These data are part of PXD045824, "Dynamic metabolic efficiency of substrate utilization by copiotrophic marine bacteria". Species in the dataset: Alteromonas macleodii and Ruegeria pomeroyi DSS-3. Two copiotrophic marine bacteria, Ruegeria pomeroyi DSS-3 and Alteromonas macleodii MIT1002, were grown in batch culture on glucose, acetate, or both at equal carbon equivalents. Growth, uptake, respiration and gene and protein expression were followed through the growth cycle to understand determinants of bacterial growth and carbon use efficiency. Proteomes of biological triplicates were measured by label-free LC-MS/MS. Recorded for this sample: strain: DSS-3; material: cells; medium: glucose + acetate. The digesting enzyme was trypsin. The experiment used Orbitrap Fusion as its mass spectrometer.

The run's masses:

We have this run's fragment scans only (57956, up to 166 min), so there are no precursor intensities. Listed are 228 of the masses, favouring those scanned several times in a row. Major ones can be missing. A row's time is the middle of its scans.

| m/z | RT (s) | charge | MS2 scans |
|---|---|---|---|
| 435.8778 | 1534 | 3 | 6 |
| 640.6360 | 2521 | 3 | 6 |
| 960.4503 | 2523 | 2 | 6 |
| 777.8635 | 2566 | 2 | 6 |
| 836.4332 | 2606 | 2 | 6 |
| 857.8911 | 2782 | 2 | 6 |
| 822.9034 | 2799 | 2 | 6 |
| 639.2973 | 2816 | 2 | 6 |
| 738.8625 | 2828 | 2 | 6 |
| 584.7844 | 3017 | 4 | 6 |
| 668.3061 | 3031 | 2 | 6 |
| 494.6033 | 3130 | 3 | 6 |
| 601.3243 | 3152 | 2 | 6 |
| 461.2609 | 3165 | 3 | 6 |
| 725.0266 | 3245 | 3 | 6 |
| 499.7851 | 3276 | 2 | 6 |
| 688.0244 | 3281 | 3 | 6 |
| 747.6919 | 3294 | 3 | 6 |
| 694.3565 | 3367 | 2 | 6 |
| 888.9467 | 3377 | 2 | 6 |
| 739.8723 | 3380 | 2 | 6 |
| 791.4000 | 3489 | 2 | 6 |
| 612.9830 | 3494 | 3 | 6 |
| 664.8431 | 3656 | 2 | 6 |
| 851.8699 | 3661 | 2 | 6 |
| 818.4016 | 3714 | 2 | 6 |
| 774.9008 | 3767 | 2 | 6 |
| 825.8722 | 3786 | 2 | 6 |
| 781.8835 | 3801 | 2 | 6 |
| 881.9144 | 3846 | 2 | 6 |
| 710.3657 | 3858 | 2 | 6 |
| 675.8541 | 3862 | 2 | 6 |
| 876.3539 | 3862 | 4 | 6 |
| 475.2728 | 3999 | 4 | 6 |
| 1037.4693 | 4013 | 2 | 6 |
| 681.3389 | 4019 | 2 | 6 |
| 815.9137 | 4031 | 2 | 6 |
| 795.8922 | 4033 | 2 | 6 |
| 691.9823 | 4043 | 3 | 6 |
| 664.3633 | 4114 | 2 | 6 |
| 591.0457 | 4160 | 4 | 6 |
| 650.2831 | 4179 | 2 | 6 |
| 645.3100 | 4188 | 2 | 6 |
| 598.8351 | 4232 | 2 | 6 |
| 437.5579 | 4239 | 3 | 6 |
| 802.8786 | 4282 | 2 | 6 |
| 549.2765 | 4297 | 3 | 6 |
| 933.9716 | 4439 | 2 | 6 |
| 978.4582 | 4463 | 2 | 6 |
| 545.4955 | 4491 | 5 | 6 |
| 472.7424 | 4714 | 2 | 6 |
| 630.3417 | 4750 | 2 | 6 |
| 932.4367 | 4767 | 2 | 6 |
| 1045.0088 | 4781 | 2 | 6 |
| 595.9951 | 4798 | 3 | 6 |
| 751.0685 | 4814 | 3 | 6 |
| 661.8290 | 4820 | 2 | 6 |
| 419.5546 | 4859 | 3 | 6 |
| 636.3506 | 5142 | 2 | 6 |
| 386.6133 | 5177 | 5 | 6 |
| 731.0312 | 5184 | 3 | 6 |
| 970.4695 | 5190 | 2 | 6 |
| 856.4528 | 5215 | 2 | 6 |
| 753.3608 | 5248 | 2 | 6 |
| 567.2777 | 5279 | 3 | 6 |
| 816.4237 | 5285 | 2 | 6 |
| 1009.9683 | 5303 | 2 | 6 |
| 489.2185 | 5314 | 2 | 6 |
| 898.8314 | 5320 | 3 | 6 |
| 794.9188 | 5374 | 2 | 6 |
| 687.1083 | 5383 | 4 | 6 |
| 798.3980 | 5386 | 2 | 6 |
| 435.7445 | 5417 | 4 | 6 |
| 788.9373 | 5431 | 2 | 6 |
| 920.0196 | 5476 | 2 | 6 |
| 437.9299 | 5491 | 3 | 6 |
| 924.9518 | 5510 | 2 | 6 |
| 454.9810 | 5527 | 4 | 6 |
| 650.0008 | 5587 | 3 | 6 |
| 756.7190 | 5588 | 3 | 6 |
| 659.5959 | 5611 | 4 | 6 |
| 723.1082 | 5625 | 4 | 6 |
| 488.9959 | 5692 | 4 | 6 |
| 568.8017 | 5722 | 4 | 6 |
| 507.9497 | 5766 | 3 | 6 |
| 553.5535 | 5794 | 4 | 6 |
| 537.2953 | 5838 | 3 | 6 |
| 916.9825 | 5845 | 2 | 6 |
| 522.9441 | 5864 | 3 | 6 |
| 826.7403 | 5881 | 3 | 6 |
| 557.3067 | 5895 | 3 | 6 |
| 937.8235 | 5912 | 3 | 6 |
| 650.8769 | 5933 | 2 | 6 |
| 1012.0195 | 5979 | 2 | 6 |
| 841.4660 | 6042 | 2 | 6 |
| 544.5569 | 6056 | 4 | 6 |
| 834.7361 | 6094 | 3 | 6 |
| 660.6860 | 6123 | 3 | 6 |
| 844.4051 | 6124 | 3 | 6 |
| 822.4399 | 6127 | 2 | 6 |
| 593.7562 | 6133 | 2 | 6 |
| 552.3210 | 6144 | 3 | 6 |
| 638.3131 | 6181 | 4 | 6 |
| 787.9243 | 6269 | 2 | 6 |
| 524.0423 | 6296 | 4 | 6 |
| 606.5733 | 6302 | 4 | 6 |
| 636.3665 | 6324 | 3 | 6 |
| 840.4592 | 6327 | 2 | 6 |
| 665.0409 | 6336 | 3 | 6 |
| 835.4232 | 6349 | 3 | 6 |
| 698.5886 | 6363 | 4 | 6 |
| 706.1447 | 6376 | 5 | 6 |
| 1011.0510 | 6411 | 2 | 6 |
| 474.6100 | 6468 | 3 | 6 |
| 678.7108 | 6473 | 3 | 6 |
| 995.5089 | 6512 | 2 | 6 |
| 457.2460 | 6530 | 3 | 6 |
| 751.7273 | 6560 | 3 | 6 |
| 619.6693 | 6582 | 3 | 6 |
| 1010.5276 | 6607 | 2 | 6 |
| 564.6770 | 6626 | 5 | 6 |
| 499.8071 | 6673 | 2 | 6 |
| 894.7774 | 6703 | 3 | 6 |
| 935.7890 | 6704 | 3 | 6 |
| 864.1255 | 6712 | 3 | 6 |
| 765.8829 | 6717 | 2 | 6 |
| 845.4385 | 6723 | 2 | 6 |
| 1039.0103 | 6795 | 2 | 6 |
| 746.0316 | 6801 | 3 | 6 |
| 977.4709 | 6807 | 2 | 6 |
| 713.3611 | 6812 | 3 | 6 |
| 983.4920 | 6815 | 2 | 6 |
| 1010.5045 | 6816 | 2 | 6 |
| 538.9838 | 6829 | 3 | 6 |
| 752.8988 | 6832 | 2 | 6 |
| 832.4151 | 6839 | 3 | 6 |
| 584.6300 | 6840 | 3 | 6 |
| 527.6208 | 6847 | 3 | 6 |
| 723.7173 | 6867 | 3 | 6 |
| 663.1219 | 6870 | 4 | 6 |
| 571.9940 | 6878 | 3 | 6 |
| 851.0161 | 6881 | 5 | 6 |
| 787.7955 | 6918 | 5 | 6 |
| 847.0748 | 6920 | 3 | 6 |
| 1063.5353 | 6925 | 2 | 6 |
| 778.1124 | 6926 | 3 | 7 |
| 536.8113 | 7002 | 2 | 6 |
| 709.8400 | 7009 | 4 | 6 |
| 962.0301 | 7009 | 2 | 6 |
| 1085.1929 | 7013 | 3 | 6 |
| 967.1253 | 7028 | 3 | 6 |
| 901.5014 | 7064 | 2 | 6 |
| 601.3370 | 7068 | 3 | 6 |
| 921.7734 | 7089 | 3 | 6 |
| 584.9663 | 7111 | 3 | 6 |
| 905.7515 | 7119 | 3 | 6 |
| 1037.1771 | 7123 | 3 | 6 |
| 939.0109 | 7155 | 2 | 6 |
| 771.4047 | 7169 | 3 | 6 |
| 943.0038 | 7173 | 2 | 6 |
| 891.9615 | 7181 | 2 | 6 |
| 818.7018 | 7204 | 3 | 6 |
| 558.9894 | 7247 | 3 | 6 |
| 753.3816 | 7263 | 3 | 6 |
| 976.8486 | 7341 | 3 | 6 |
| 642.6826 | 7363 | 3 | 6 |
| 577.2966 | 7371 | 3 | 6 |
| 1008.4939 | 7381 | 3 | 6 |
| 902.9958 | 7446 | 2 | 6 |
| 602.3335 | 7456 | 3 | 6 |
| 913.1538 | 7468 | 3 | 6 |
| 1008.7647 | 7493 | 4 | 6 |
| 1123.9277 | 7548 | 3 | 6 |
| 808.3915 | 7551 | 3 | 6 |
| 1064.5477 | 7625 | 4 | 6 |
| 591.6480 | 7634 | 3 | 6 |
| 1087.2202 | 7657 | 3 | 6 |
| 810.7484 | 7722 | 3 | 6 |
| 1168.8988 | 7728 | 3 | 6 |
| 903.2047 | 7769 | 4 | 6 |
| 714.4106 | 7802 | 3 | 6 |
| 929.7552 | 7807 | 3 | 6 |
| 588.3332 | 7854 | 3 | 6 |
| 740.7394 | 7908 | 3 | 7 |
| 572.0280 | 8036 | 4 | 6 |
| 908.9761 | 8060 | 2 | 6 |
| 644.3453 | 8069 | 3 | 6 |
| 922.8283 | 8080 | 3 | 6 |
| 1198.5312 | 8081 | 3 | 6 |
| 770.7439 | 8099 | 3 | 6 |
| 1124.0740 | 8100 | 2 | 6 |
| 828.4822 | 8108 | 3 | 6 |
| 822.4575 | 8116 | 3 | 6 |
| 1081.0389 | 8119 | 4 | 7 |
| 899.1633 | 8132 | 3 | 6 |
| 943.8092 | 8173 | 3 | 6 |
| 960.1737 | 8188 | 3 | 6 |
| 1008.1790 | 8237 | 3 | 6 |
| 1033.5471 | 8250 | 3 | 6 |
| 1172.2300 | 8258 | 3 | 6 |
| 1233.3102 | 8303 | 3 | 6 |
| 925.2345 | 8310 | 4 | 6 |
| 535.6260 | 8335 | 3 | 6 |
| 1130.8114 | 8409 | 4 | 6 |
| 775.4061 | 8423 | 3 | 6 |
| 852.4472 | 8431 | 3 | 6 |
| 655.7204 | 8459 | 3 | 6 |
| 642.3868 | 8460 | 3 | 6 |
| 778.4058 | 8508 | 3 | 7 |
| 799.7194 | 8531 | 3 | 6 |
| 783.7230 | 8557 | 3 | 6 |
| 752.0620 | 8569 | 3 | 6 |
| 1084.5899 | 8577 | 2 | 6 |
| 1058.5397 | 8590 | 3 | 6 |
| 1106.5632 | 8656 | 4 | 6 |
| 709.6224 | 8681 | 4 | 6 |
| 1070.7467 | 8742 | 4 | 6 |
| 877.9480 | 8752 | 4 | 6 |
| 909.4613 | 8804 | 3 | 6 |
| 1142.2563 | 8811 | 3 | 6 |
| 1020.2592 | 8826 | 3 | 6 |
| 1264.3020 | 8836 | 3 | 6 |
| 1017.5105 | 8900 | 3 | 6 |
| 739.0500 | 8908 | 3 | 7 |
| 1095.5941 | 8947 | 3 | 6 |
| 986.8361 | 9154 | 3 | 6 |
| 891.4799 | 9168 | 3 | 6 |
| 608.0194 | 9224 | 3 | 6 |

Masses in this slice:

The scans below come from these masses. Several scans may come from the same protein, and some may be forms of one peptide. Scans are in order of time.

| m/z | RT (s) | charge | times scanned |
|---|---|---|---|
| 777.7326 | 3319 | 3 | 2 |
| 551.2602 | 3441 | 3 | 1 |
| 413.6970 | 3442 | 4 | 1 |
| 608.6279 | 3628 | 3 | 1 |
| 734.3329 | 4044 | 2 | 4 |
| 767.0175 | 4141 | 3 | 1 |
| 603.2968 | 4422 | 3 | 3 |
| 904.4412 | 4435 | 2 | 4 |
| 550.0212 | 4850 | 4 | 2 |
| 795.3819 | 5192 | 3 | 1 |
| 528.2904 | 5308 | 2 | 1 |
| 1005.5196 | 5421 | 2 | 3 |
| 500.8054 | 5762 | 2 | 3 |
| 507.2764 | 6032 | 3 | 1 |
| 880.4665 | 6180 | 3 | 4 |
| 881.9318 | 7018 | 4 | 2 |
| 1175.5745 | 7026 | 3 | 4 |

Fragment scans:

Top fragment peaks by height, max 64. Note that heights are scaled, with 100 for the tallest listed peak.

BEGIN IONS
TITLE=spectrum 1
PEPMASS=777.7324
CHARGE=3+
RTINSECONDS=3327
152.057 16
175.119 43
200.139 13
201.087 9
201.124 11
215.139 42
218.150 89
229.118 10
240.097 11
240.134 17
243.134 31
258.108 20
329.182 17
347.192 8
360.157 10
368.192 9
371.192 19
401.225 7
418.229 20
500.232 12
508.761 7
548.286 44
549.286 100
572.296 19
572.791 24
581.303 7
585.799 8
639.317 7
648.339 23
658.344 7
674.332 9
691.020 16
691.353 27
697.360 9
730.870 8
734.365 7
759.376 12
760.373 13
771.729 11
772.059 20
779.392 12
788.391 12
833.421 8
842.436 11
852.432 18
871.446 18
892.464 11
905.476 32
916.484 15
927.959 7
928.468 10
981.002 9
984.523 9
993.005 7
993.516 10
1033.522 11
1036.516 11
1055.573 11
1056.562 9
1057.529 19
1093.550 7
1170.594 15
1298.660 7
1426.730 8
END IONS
Putative IDs:
#1 VDGQTSLAALVDQLVEAYDAPR, 60%
Protein: PqqA binding protein (pqqD, Q5LTB3), if the peptide is right
Identified fragments: y1 = 175.119; y9 = 1033.522; y10^2 = 581.303; b11 = 1055.573; b12 = 1170.594; b13 = 1298.660; y6-H2O = 674.332; y9-NH3^2 = 508.761; y10-H2O^2 = 572.296; y10-NH3^2 = 572.791; precursor-H2O^3 = 771.729; precursor-NH3^3 = 772.059

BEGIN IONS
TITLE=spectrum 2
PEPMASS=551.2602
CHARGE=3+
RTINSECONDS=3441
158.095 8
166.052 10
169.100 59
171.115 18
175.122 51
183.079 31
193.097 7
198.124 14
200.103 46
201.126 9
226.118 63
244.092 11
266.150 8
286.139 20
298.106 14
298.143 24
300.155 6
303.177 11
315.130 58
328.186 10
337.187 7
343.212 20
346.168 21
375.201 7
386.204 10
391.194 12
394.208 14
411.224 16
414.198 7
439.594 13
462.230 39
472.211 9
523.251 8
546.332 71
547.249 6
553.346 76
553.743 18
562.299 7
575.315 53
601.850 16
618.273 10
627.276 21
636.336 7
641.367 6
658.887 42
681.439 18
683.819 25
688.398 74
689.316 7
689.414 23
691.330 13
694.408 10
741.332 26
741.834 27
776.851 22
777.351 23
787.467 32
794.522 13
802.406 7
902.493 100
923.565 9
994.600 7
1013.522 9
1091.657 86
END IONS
Putative IDs:
#1 VADLFYHDC(cam)RAER, 99%
Protein: Esterase EstC, putative (SPOA0433, Q5LKE8)
Identified fragments: y1 = 175.122; y3 = 375.201; y4^2 = 266.150; y5 = 691.330; y5^2 = 346.168; y7^2 = 472.211; y8^2 = 553.743; y9^2 = 627.276; y10^2 = 683.819; y11^2 = 741.332; y12^2 = 776.851; b2 = 171.115; b3 = 286.139; y1-NH3 = 158.095; y9-H2O^2 = 618.273; y11^2 M+1 = 741.834; y12^2 M+1 = 777.351
Likely interfering peptide: KSTPYAAQLAAEDAGR, 3+, precursor 550.28. Ions: y3 = 303.177; y5 = 547.249; y7 = 689.316; y8 = 802.406

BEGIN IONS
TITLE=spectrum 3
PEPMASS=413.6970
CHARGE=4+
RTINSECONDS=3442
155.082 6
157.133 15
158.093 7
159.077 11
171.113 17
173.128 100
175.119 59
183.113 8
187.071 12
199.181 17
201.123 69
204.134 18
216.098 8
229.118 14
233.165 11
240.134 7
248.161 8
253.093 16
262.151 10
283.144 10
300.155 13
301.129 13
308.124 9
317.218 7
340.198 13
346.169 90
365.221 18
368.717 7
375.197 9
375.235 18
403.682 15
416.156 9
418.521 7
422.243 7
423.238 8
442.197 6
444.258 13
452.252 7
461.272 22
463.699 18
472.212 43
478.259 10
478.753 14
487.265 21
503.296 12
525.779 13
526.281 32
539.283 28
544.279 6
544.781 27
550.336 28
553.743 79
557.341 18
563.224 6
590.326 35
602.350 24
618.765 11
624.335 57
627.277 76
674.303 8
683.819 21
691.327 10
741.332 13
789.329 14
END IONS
Same neutral mass as scan 2, in a different charge state and at about the same time. The peaks in common include that scan's y3, y5, y5^2, y7^2, y8^2, y9^2, y10^2 and y11^2.
Putative IDs:
#1 VADLFYHDC(cam)RAER, 99%
Protein: Esterase EstC, putative (SPOA0433, Q5LKE8)
Identified fragments: y1 = 175.119; y3 = 375.197; y5 = 691.327; y5^2 = 346.169; y6^2 = 403.682; y7^2 = 472.212; y8^2 = 553.743; y9^2 = 627.277; y9^3 = 418.521; y10^2 = 683.819; y11^2 = 741.332; b2 = 171.113; y1-NH3 = 158.093; y5-NH3 = 674.303; y6-NH3 = 789.329; y7-NH3^2 = 463.699; y9-NH3^2 = 618.765; int ADL = 300.155; int YHD = 416.156; int FYHD = 563.224
Likely interfering peptide: KGPGPLVSQLSR, 3+, precursor 413.58. Ions: y2 = 262.151; b4 = 340.198; y3 = 375.235; y4 = 503.296; b6 = 550.336; y5 = 590.326

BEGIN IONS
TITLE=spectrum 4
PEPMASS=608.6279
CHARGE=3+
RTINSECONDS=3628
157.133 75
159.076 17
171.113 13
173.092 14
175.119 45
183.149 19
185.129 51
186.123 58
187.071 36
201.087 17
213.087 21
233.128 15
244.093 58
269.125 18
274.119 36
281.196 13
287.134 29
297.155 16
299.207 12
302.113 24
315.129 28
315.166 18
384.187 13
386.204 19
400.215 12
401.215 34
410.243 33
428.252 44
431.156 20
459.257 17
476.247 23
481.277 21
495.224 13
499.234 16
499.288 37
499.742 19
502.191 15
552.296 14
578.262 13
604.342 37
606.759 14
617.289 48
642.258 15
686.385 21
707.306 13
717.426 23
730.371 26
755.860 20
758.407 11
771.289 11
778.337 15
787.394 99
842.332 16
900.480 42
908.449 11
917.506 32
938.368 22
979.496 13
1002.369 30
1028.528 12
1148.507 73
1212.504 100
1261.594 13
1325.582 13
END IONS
Putative IDs:
#1 IAEGKLPIC(cam)AEM(ox)C(cam)STK, 99%
Protein: Formate dehydrogenase, iron-sulfur subunit, putative (SPO1795, Q5LSH3)
Identified fragments: y4 = 495.224; y5 = 642.258; y7 = 842.332; y8 = 1002.369; y10 = 1212.504; y10^2 = 606.759; y11 = 1325.582; y13^2 = 755.860; b2 = 185.129; b5 = 499.288; y5-CH4SO = 578.262; y6-CH4SO = 707.306; y7-CH4SO = 778.337; y8-CH4SO = 938.368; y10-CH4SO = 1148.507; y11-CH4SO = 1261.594; b5-H2O = 481.277; a2 = 157.133; int EGK-H2O = 297.155; int GKL = 299.207; int EGK = 315.166; int AEGK = 386.204; int EGKL = 428.252

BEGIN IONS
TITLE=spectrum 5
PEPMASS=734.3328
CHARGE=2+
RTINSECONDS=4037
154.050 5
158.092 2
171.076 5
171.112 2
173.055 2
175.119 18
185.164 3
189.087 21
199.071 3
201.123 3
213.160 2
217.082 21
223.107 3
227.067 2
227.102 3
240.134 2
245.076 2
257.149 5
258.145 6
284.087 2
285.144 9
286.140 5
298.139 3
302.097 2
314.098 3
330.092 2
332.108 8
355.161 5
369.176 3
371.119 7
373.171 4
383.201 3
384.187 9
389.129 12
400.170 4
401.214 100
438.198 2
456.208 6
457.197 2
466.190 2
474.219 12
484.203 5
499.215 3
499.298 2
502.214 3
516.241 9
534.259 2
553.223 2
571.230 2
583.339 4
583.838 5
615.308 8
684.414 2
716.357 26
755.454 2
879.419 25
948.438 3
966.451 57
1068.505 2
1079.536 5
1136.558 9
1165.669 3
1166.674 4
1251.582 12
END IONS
Putative IDs:
#1 SEDGLSYTVDPER, 99%
Protein: Esterase EstC, putative (SPOA0433, Q5LKE8)
Identified fragments: y1 = 175.119; y3 = 401.214; y4 = 516.241; y5 = 615.308; y6 = 716.357; y7 = 879.419; y8 = 966.451; y9 = 1079.536; y10 = 1136.558; y11 = 1251.582; b2 = 217.082; b3 = 332.108; b4 = 389.129; b5 = 502.214; y1-NH3 = 158.092; y3-H2O = 383.201; y3-NH3 = 384.187; y4-NH3 = 499.215; y8-H2O = 948.438; b2-H2O = 199.071; b3-H2O = 314.098; b4-H2O = 371.119; b5-H2O = 484.203; b6-H2O = 571.230; a2 = 189.087; a5 = 474.219; int GL = 171.112; int DG = 173.055; int LS = 201.123; int ED-H2O = 227.067; int PE = 227.102; int GLS-H2O = 240.134; int ED = 245.076; int GLS = 258.145; int EDG-H2O = 284.087; int DGL = 286.140; int EDG = 302.097; int DGLS = 373.171

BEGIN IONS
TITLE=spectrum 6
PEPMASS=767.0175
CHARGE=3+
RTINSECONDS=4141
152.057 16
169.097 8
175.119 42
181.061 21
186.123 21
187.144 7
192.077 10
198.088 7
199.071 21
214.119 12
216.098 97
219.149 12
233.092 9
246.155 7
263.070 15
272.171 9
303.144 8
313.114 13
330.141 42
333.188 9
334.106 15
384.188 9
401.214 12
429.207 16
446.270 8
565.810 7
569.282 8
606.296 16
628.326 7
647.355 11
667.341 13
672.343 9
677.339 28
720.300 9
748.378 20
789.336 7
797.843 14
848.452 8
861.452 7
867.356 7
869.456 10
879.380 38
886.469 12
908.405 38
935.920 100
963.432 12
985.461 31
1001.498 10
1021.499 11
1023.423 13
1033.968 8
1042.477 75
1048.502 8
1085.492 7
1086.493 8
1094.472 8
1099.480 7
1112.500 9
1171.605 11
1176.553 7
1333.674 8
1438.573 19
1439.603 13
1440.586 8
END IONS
Putative IDs:
#1 SQNVLYRPSC(cam)ADC(cam)AAC(cam)LSAR, 99%
Protein: Aspartate/glutamate leucyltransferase (bpt, Q5LQC3)
Identified fragments: y1 = 175.119; y2 = 246.155; y3 = 333.188; y4 = 446.270; y5 = 606.296; y6 = 677.339; y7 = 748.378; y8 = 908.405; y9 = 1023.423; y10 = 1094.472; y13 = 1438.573; y14^2 = 797.843; y15^2 = 879.380; y16^2 = 935.920; y17^2 = 985.461; y18^2 = 1042.477; b2 = 216.098; b3 = 330.141; b4 = 429.207; b7 = 861.452; y14-NH3^2 = 789.336; y18-NH3^2 = 1033.968; b2-H2O = 198.088; b2-NH3 = 199.071; b3-NH3 = 313.114; a4 = 401.214; int NV-CO = 186.123; int NV = 214.119

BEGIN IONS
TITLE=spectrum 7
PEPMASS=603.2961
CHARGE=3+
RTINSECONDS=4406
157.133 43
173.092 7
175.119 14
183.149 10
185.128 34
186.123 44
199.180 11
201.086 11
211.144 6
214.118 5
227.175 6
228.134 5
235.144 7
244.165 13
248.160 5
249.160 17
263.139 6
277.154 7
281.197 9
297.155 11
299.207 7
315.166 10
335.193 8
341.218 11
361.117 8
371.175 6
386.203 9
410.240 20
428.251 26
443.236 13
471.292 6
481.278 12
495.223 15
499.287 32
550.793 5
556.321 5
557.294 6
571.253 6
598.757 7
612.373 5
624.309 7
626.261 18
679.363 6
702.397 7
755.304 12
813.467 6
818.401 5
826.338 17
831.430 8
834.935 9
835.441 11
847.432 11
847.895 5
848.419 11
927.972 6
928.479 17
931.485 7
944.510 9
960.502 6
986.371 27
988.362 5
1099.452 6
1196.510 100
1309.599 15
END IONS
Relative to scan 4, the neutral mass is about 16.00 Da lighter. The peaks in common include scan 4's b2, b5 and y4. Moved by the same mass, divided by the ion's charge: that scan's y5 to 626.261, y7 to 826.338, y8 to 986.371, y10 to 1196.510, y10^2 to 598.757.
Putative IDs:
#1 IAEGKLPIC(cam)AEMC(cam)STK, 99%
Protein: Formate dehydrogenase, iron-sulfur subunit, putative (SPO1795, Q5LSH3)
Identified fragments: y2 = 248.160; y3 = 335.193; y4 = 495.223; y5 = 626.261; y6 = 755.304; y7 = 826.338; y8 = 986.371; y9 = 1099.452; y10 = 1196.510; y10^2 = 598.757; y11 = 1309.599; y15^2 = 847.895; b2 = 185.128; b5 = 499.287; b6 = 612.373; b5-H2O = 481.278; a2 = 157.133; a5 = 471.292; int AE-CO = 173.092; int LP-CO = 183.149; int GK = 186.123; int AE = 201.086; int LP = 211.144; int EGK-H2O = 297.155; int GKL = 299.207; int EGK = 315.166; int C(cam)AE = 361.117; int PIC(cam) = 371.175; int AEGK = 386.203; int EGKL = 428.251; int PIC(cam)AE = 571.253

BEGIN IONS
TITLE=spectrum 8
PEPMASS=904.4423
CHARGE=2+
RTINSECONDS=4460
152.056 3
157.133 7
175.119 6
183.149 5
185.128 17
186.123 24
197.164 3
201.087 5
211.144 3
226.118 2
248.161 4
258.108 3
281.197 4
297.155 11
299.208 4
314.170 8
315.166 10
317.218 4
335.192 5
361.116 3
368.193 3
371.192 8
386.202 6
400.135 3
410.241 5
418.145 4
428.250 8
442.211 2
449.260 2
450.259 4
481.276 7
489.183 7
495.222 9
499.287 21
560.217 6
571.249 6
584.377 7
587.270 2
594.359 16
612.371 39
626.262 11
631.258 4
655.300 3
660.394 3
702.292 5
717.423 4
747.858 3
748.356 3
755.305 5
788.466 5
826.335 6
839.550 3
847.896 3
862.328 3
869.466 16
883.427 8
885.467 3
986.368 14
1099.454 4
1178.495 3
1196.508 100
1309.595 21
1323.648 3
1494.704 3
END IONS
The same neutral mass as scan 7, in a different charge state. Shared peaks include that scan's y5, y6, y7, y8, y9, y10, y11 and y15^2.
Putative IDs:
#1 IAEGKLPIC(cam)AEMC(cam)STK, 99%
Protein: Formate dehydrogenase, iron-sulfur subunit, putative (SPO1795, Q5LSH3)
Identified fragments: y2 = 248.161; y3 = 335.192; y4 = 495.222; y5 = 626.262; y6 = 755.305; y7 = 826.335; y8 = 986.368; y9 = 1099.454; y10 = 1196.508; y11 = 1309.595; y11^2 = 655.300; y13 = 1494.704; y13^2 = 747.858; y15^2 = 847.896; b2 = 185.128; b3 = 314.170; b4 = 371.192; b5 = 499.287; b6 = 612.371; y10-H2O = 1178.495; b5-H2O = 481.276; b6-H2O = 594.359; a2 = 157.133; a6 = 584.377; int LP-CO = 183.149; int GK = 186.123; int AE = 201.087; int LP = 211.144; int AEG = 258.108; int EGK-H2O = 297.155; int GKL = 299.208; int EGK = 315.166; int C(cam)AE = 361.116; int AEGK = 386.202; int EGKL = 428.250; int PIC(cam)A = 442.211; int PIC(cam)AEM = 702.292; y13^2 M+1 = 748.356

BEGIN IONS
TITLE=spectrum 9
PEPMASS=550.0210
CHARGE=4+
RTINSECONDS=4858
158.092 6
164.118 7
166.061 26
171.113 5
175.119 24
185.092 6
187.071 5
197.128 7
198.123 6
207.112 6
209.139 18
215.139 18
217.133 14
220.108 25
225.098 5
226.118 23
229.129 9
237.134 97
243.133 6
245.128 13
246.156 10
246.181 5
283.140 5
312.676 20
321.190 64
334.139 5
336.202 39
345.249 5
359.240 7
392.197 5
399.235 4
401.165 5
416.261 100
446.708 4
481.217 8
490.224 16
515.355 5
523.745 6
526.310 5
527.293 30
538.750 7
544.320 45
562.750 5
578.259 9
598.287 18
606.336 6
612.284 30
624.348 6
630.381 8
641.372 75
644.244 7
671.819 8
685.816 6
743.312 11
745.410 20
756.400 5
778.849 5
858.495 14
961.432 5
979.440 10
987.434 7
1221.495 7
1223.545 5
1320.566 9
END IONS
Putative IDs:
#1 VHVMNSSHSPFFADPQGLAR, 99%
Protein: Esterase EstC, putative (SPOA0433, Q5LKE8)
Identified fragments: y1 = 175.119; y2 = 246.156; y3 = 359.240; y4 = 416.261; y5 = 544.320; y6 = 641.372; y6^2 = 321.190; y7 = 756.400; b2 = 237.134; b3 = 336.202; b8^2 = 446.708; b9 = 979.440; b9^2 = 490.224; b10^2 = 538.750; b11^2 = 612.284; b12^2 = 685.816; b14^2 = 778.849; y1-NH3 = 158.092; y2-NH3 = 229.129; y4-NH3 = 399.235; y5-NH3 = 527.293; y6-NH3 = 624.348; y6-NH3^2 = 312.676; b9-H2O = 961.432; b9-H2O^2 = 481.217; a2 = 209.139; int GL = 171.113; int SP = 185.092; int AD = 187.071; int PQ-CO = 198.123; int PF-CO = 217.133; int SH = 225.098; int PQ = 226.118; int PF = 245.128; int PQG = 283.140; int FAD = 334.139; int PFF = 392.197; int PFFAD = 578.259

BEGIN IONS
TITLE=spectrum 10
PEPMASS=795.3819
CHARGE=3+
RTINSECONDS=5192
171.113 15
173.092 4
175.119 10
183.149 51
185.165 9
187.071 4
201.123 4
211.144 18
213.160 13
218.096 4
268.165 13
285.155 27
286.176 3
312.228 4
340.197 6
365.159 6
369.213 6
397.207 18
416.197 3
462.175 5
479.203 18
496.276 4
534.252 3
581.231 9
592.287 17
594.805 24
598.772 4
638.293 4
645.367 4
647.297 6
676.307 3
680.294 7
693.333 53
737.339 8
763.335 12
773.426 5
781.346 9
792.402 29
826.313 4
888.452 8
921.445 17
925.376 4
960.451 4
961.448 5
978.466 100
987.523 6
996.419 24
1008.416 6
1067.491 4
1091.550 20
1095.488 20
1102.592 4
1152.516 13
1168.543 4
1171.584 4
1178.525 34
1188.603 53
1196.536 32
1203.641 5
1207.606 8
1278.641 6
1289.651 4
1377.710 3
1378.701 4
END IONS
Putative IDs:
#1 AVNMPSHGSDVTPIGEVTLNSCR, 99%
Protein: Esterase EstC, putative (SPOA0433, Q5LKE8)
Identified fragments: y1 = 175.119; y3 = 365.159; y4 = 479.203; y5 = 592.287; y6 = 693.333; y7 = 792.402; y8 = 921.445; y9 = 978.466; y10 = 1091.550; y11 = 1188.603; y11^2 = 594.805; y12 = 1289.651; b2 = 171.113; b3 = 285.155; b4 = 416.197; b7 = 737.339; b10 = 996.419; b11 = 1095.488; b12 = 1196.536; b12^2 = 598.772; b13^2 = 647.297; y4-NH3 = 462.175; y6-NH3 = 676.307; y9-H2O = 960.451; y9-NH3 = 961.448; y11-NH3 = 1171.584; b12-H2O = 1178.525; b13-H2O^2 = 638.293; a11 = 1067.491; a12 = 1168.543; int PI-CO = 183.149; int GE = 187.071; int VT = 201.123; int PI = 211.144; int PIG = 268.165; int TPIG = 369.213; int PIGE = 397.207; int PIGEV = 496.276; int PSHGSD = 581.231

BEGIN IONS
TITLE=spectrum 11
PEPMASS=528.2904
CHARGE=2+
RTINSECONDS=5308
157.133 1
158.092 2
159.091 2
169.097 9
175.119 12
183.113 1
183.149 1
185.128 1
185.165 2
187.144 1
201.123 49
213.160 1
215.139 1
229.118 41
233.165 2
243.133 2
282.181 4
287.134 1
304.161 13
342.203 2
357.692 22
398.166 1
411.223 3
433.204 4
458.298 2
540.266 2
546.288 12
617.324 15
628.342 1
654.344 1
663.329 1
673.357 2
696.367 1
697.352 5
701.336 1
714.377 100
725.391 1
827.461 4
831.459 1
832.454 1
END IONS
Putative IDs:
#1 DLIPALEER, 99%
Protein: Esterase EstC, putative (SPOA0433, Q5LKE8)
Identified fragments: y1 = 175.119; y2 = 304.161; y3 = 433.204; y4 = 546.288; y5 = 617.324; y6 = 714.377; y6^2 = 357.692; y7 = 827.461; b2 = 229.118; b3 = 342.203; y1-NH3 = 158.092; y2-NH3 = 287.134; y6-H2O = 696.367; y6-NH3 = 697.352; a2 = 201.123; int AL-CO = 157.133; int PA = 169.097; int AL = 185.128; int LE-CO = 215.139; int LE = 243.133; int IPA = 282.181; int PALE = 411.223; int PALEE = 540.266

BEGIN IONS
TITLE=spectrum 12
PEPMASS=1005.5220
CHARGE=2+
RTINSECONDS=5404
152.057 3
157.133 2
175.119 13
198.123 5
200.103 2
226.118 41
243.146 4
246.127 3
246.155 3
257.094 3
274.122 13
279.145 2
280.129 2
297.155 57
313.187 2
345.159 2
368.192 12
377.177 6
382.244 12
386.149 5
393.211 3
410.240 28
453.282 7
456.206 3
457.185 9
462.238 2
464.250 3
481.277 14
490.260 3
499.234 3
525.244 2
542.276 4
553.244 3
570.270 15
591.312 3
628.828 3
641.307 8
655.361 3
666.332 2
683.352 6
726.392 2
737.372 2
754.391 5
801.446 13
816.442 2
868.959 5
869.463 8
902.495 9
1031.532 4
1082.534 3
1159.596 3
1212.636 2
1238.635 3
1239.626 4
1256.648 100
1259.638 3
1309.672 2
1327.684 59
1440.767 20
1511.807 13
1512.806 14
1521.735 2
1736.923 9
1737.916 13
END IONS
Putative IDs:
#1 LC(cam)PQAIAPQETPLTLSDR, 99%
Protein: Esterase EstC, putative (SPOA0433, Q5LKE8)
Identified fragments: y1 = 175.119; y3 = 377.177; y4 = 490.260; y5 = 591.312; y7 = 801.446; y8 = 902.495; y9 = 1031.532; y10 = 1159.596; y11 = 1256.648; y11^2 = 628.828; y12 = 1327.684; y13 = 1440.767; y14 = 1511.807; y16 = 1736.923; y16^2 = 868.959; b2 = 274.122; b4 = 499.234; b5 = 570.270; b6 = 683.352; b7 = 754.391; y11-H2O = 1238.635; y11-NH3 = 1239.626; y12-H2O = 1309.672; b5-NH3 = 553.244; b6-NH3 = 666.332; b7-NH3 = 737.372; a2 = 246.127; a5 = 542.276; a6 = 655.361; a7 = 726.392; int PQ-CO = 198.123; int QA = 200.103; int PQ = 226.118; int PQA = 297.155; int QAI = 313.187; int C(cam)PQ = 386.149; int PQAI = 410.240; int PQET = 456.206; int C(cam)PQA = 457.185; int PQAIA = 481.277; y16^2 M+1 = 869.463; y14 M+1 = 1512.806; y16 M+1 = 1737.916

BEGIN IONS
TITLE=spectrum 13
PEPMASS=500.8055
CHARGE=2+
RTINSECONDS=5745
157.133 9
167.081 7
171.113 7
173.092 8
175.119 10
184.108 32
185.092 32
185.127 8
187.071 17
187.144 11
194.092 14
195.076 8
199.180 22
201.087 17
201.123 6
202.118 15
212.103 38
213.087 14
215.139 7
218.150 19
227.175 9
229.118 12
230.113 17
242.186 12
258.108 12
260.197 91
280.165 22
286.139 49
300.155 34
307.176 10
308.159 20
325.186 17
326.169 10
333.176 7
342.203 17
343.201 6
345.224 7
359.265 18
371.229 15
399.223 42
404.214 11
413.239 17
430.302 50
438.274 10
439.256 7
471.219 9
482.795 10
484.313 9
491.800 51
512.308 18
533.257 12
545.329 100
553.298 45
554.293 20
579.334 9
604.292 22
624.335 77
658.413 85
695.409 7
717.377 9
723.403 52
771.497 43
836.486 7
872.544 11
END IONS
Putative IDs:
#1 QTLLDAVIK, 99%
Protein: Esterase EstC, putative (SPOA0433, Q5LKE8)
Identified fragments: y2 = 260.197; y3 = 359.265; y4 = 430.302; y5 = 545.329; y6 = 658.413; y7 = 771.497; y8 = 872.544; b2 = 230.113; b3 = 343.201; y2-H2O = 242.186; b2-H2O = 212.103; b2-NH3 = 213.087; b3-H2O = 325.186; b3-NH3 = 326.169; b4-H2O = 438.274; b4-NH3 = 439.256; b5-H2O = 553.298; b6-H2O = 624.335; b7-H2O = 723.403; b8-H2O = 836.486; a2 = 202.118; precursor-H2O^2 = 491.800; int AV = 171.113; int DA = 187.071; int TL-CO = 187.144; int LL-CO = 199.180; int LD-CO = 201.123; int TL = 215.139; int LL = 227.175; int LD = 229.118; int DAV = 286.139; int LDA = 300.155; int LLD = 342.203; int LDAV = 399.223; int LLDA = 413.239
Likely interfering peptide: AGEAAALAELAEADAK, 3+, precursor 500.92. Ions: y2 = 218.150; b3 = 258.108; y3 = 333.176; y4 = 404.214; b6 = 471.219; y5 = 533.257; y6 = 604.292; y7 = 717.377

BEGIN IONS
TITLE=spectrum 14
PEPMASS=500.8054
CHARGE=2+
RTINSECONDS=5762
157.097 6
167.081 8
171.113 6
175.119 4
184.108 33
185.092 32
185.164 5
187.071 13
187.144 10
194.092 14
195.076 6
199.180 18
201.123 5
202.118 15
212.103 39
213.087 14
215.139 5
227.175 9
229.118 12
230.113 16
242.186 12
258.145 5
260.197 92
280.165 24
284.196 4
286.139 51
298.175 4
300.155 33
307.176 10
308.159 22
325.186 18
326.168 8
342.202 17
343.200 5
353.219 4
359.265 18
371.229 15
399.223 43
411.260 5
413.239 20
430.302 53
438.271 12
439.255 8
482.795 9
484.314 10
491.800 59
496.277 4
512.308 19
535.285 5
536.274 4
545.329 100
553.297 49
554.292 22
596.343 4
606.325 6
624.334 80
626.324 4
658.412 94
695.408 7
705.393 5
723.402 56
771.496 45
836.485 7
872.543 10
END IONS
The same precursor as scan 13 and at about the same time. Recurring here: scan 13's b3, y2, y3, y4, y5, y6, y7 and y8.
Putative IDs:
#1 QTLLDAVIK, 99%
Protein: Esterase EstC, putative (SPOA0433, Q5LKE8)
Identified fragments: y2 = 260.197; y3 = 359.265; y4 = 430.302; y5 = 545.329; y6 = 658.412; y7 = 771.496; y8 = 872.543; b2 = 230.113; b3 = 343.200; y2-H2O = 242.186; b2-H2O = 212.103; b2-NH3 = 213.087; b3-H2O = 325.186; b3-NH3 = 326.168; b4-H2O = 438.271; b4-NH3 = 439.255; b5-H2O = 553.297; b6-H2O = 624.334; b7-H2O = 723.402; b8-H2O = 836.485; a2 = 202.118; precursor-H2O^2 = 491.800; int AV = 171.113; int DA = 187.071; int TL-CO = 187.144; int LL-CO = 199.180; int LD-CO = 201.123; int TL = 215.139; int LL = 227.175; int LD = 229.118; int AVI = 284.196; int DAV = 286.139; int LDA = 300.155; int LLD = 342.202; int LDAV = 399.223; int LLDA = 413.239

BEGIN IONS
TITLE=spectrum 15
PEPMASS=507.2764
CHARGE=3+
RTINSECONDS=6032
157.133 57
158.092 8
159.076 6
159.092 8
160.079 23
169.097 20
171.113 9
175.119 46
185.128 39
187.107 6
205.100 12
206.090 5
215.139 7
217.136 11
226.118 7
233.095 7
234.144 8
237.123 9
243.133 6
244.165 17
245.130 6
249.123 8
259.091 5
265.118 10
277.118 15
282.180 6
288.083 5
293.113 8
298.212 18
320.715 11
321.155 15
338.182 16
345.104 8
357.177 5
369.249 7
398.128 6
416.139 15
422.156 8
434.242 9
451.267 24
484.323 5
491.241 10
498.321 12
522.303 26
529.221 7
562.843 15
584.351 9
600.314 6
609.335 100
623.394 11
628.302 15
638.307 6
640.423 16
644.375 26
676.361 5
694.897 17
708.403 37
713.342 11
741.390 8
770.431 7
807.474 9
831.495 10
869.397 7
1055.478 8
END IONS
Putative IDs:
#1 ALLAGDGDVVSAIYR, 99%
Protein: Formate dehydrogenase, iron-sulfur subunit, putative (SPO1795, Q5LSH3)
Identified fragments: y1 = 175.119; y2 = 338.182; y3 = 451.267; y4 = 522.303; y5 = 609.335; y6 = 708.403; y7 = 807.474; b2 = 185.128; b3 = 298.212; b4 = 369.249; b8 = 713.342; y1-NH3 = 158.092; y2-NH3 = 321.155; y3-NH3 = 434.242; a2 = 157.133; int SA = 159.076; int VS-H2O = 169.097; int VS = 187.107; int DGD = 288.083; int GDGD = 345.104; int LAGD = 357.177

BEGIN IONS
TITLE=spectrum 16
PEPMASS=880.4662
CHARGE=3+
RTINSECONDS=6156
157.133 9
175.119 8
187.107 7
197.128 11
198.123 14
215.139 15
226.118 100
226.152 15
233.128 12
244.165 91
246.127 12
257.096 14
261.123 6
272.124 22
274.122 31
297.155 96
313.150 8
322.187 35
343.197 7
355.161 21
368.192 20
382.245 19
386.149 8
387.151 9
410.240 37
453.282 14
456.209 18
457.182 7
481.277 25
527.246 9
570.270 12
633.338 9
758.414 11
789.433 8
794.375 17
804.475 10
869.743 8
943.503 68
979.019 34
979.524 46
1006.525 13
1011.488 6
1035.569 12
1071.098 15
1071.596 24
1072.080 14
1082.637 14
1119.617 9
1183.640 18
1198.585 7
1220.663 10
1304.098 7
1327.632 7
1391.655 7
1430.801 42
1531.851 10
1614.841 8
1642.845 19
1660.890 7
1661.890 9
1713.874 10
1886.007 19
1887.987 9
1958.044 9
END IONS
Relative to scan 12, this peptide measures about 629.35 Da heavier. The peaks in common include scan 12's b2 and b5. Moved by the same mass: that scan's y1 to 804.475 (y7 here), y3 to 1006.525 (y9 here), y4 to 1119.617 (y10 here), y5 to 1220.663 (y11 here), y7 to 1430.801 (y13 here).
Putative IDs:
#1 LC(cam)PQAIAPQETPLTLSDRFASVPK, 99%
Protein: Esterase EstC, putative (SPOA0433, Q5LKE8)
Identified fragments: y2 = 244.165; y7 = 804.475; y9 = 1006.525; y10 = 1119.617; y11 = 1220.663; y13 = 1430.801; y14 = 1531.851; y15 = 1660.890; y17 = 1886.007; y17^2 = 943.503; y18^2 = 979.019; y19^2 = 1035.569; y22^2 = 1183.640; y22^3 = 789.433; b2 = 274.122; b5 = 570.270; a2 = 246.127; int PQA = 297.155; int PQE = 355.161; int C(cam)PQ = 386.149; int PQAI = 410.240; int PQET = 456.209; int PQAIA = 481.277; y18^2 M+1 = 979.524; y15 M+1 = 1661.890

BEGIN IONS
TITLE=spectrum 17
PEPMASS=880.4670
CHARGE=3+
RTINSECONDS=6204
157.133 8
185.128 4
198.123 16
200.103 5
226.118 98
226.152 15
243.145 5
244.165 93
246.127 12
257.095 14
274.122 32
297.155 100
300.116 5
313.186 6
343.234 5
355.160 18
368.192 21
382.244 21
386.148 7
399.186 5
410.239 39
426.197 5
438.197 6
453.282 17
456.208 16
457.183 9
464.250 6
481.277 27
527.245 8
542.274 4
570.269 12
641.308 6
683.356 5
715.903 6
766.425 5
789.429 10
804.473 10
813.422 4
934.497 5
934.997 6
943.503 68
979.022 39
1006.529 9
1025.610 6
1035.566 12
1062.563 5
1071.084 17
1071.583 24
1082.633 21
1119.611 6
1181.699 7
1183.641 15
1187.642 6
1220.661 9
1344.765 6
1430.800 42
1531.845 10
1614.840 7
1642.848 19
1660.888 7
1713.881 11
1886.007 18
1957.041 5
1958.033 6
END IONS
The same precursor as scan 16. The peaks in common include that scan's y14, y15, y17, y17^2, y18^2, y19^2, y22^2 and y22^3.
Putative IDs:
#1 LC(cam)PQAIAPQETPLTLSDRFASVPK, 99%
Protein: Esterase EstC, putative (SPOA0433, Q5LKE8)
Identified fragments: y2 = 244.165; y3 = 343.234; y7 = 804.473; y9 = 1006.529; y10 = 1119.611; y11 = 1220.661; y13 = 1430.800; y13^2 = 715.903; y14 = 1531.845; y14^2 = 766.425; y15 = 1660.888; y17 = 1886.007; y17^2 = 943.503; y18 = 1957.041; y18^2 = 979.022; y19^2 = 1035.566; y20^2 = 1071.084; y22^2 = 1183.641; y22^3 = 789.429; b2 = 274.122; b5 = 570.269; b6 = 683.356; y17-H2O^2 = 934.497; y17-NH3^2 = 934.997; y20-NH3^2 = 1062.563; a2 = 246.127; a5 = 542.274; int AI-CO = 157.133; int AI = 185.128; int PQ-CO = 198.123; int QA = 200.103; int PQ = 226.118; int PQA = 297.155; int QAI = 313.186; int PQE = 355.160; int C(cam)PQ = 386.148; int PQAI = 410.239; int APQE = 426.197; int PQET = 456.208; int C(cam)PQA = 457.183; int PQAIA = 481.277; y20^2 M+1 = 1071.583; y18 M+1 = 1958.033

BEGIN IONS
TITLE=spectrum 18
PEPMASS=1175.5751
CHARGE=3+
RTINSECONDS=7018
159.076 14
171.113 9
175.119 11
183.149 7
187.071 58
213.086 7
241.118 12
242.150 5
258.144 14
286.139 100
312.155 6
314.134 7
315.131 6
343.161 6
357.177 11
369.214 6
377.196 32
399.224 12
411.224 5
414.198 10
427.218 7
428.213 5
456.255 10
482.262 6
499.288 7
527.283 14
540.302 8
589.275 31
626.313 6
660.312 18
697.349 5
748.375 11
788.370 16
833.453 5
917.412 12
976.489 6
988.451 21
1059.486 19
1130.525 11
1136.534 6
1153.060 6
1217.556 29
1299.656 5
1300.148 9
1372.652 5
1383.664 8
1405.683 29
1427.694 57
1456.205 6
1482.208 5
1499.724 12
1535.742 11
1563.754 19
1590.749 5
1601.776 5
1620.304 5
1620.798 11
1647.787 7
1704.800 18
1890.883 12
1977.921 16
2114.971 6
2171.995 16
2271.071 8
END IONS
Putative IDs:
#1 DAVLGASTPDTLIVGHSWGGYPISAAAEQAPDAMR, 99%
Protein: Esterase EstC, putative (SPOA0433, Q5LKE8)
Identified fragments: y1 = 175.119; y3 = 377.196; y5 = 589.275; y6 = 660.312; y7 = 788.370; y8 = 917.412; y9 = 988.451; y10 = 1059.486; y11 = 1130.525; y12 = 1217.556; y14 = 1427.694; y15 = 1590.749; y16 = 1647.787; y17 = 1704.800; y18 = 1890.883; y19 = 1977.921; y20 = 2114.971; y21 = 2171.995; y22 = 2271.071; y27^2 = 1405.683; y28^2 = 1456.205; y29^2 = 1499.724; y31^2 = 1563.754; y32^2 = 1620.304; b2 = 187.071; b3 = 286.139; b4 = 399.224; b6 = 527.283; b8-H2O = 697.349; b33-NH3^2 = 1601.776; a2 = 159.076; a3 = 258.144; a6 = 499.288; int AV = 171.113; int PD = 213.086; int LGA = 242.150; int TPD = 314.134; int AAAE = 343.161; int ASTP = 357.177; int PISA = 369.214; int PDTL = 427.218; int PDTLI = 540.302; y32^2 M+1 = 1620.798

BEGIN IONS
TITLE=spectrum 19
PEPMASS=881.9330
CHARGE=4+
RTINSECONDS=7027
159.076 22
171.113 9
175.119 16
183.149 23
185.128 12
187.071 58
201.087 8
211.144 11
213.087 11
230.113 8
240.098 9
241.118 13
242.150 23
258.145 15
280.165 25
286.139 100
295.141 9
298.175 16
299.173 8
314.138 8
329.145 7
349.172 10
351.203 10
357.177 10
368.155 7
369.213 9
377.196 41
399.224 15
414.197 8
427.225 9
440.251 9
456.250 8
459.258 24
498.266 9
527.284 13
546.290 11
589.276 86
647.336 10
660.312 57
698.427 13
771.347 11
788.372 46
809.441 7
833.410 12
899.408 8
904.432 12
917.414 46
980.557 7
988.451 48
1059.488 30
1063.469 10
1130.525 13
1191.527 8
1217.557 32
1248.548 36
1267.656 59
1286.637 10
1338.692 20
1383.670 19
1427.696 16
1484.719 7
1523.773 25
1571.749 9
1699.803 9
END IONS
Same neutral mass as scan 18, in a different charge state and at about the same time. Recurring here: scan 18's y6, y7, y8, y9, y10, y11, y12 and y14.
Putative IDs:
#1 DAVLGASTPDTLIVGHSWGGYPISAAAEQAPDAMR, 90%
Protein: Esterase EstC, putative (SPOA0433, Q5LKE8)
Identified fragments: y1 = 175.119; y3 = 377.196; y5 = 589.276; y5^2 = 295.141; y6 = 660.312; y7 = 788.372; y8 = 917.414; y9 = 988.451; y10 = 1059.488; y11 = 1130.525; y12 = 1217.557; y14 = 1427.696; b2 = 187.071; b3 = 286.139; b4 = 399.224; b6 = 527.284; y7-NH3 = 771.347; y8-H2O = 899.408; a2 = 159.076; a3 = 258.145; int AV = 171.113; int PI-CO = 183.149; int AE = 201.087; int PI = 211.144; int PD = 213.087; int SAA = 230.113; int LGA = 242.150; int PIS-H2O = 280.165; int PIS = 298.175; int AEQ = 329.145; int ASTP = 357.177; int PISA = 369.213; int PISAA = 440.251

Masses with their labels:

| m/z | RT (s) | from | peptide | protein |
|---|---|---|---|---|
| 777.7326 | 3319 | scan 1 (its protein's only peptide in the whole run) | VDGQTSLAALVDQLVEAYDAPR (uncertain) | pqqD, if the peptide is right (rests on one peptide) |
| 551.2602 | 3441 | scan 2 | VADLFYHDC(cam)RAER | Esterase EstC, putative (Q5LKE8) |
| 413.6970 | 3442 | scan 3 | VADLFYHDC(cam)RAER | Esterase EstC, putative (Q5LKE8) |
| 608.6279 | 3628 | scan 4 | IAEGKLPIC(cam)AEM(ox)C(cam)STK | Formate dehydrogenase, iron-sulfur subunit, putative (Q5LSH3) |
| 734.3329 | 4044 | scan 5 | SEDGLSYTVDPER | Esterase EstC, putative (Q5LKE8) |
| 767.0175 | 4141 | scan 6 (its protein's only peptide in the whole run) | SQNVLYRPSC(cam)ADC(cam)AAC(cam)LSAR | bpt (rests on one peptide) |
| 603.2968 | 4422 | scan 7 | IAEGKLPIC(cam)AEMC(cam)STK | Formate dehydrogenase, iron-sulfur subunit, putative (Q5LSH3) |
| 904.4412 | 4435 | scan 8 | IAEGKLPIC(cam)AEMC(cam)STK | Formate dehydrogenase, iron-sulfur subunit, putative (Q5LSH3) |
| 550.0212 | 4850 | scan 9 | VHVMNSSHSPFFADPQGLAR | Esterase EstC, putative (Q5LKE8) |
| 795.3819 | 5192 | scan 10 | AVNMPSHGSDVTPIGEVTLNSCR | Esterase EstC, putative (Q5LKE8) |
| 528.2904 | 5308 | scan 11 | DLIPALEER | Esterase EstC, putative (Q5LKE8) |
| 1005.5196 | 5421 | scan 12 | LC(cam)PQAIAPQETPLTLSDR | Esterase EstC, putative (Q5LKE8) |
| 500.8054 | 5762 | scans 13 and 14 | QTLLDAVIK | Esterase EstC, putative (Q5LKE8) |
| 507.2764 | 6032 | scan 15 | ALLAGDGDVVSAIYR | Formate dehydrogenase, iron-sulfur subunit, putative (Q5LSH3) |
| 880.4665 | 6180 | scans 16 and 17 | LC(cam)PQAIAPQETPLTLSDRFASVPK | Esterase EstC, putative (Q5LKE8) |
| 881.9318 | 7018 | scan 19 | DAVLGASTPDTLIVGHSWGGYPISAAAEQAPDAMR | Esterase EstC, putative (Q5LKE8) |
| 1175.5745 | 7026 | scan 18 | DAVLGASTPDTLIVGHSWGGYPISAAAEQAPDAMR | Esterase EstC, putative (Q5LKE8) |

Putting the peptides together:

- Scans 2, 3, 5, 9, 10, 11, 12, 13, 14, 16, 17, 18 and 19: 9 peptides of Esterase EstC, putative (SPOA0433, Q5LKE8). These scans cover residues 19-27, 33-90, 116-150, 158-181 and 209-228 of its 237 residues.
- Scans 4, 7, 8 and 15: 2 peptides of Formate dehydrogenase, iron-sulfur subunit, putative (SPO1795, Q5LSH3). These scans cover residues 143-173 of its 197 residues.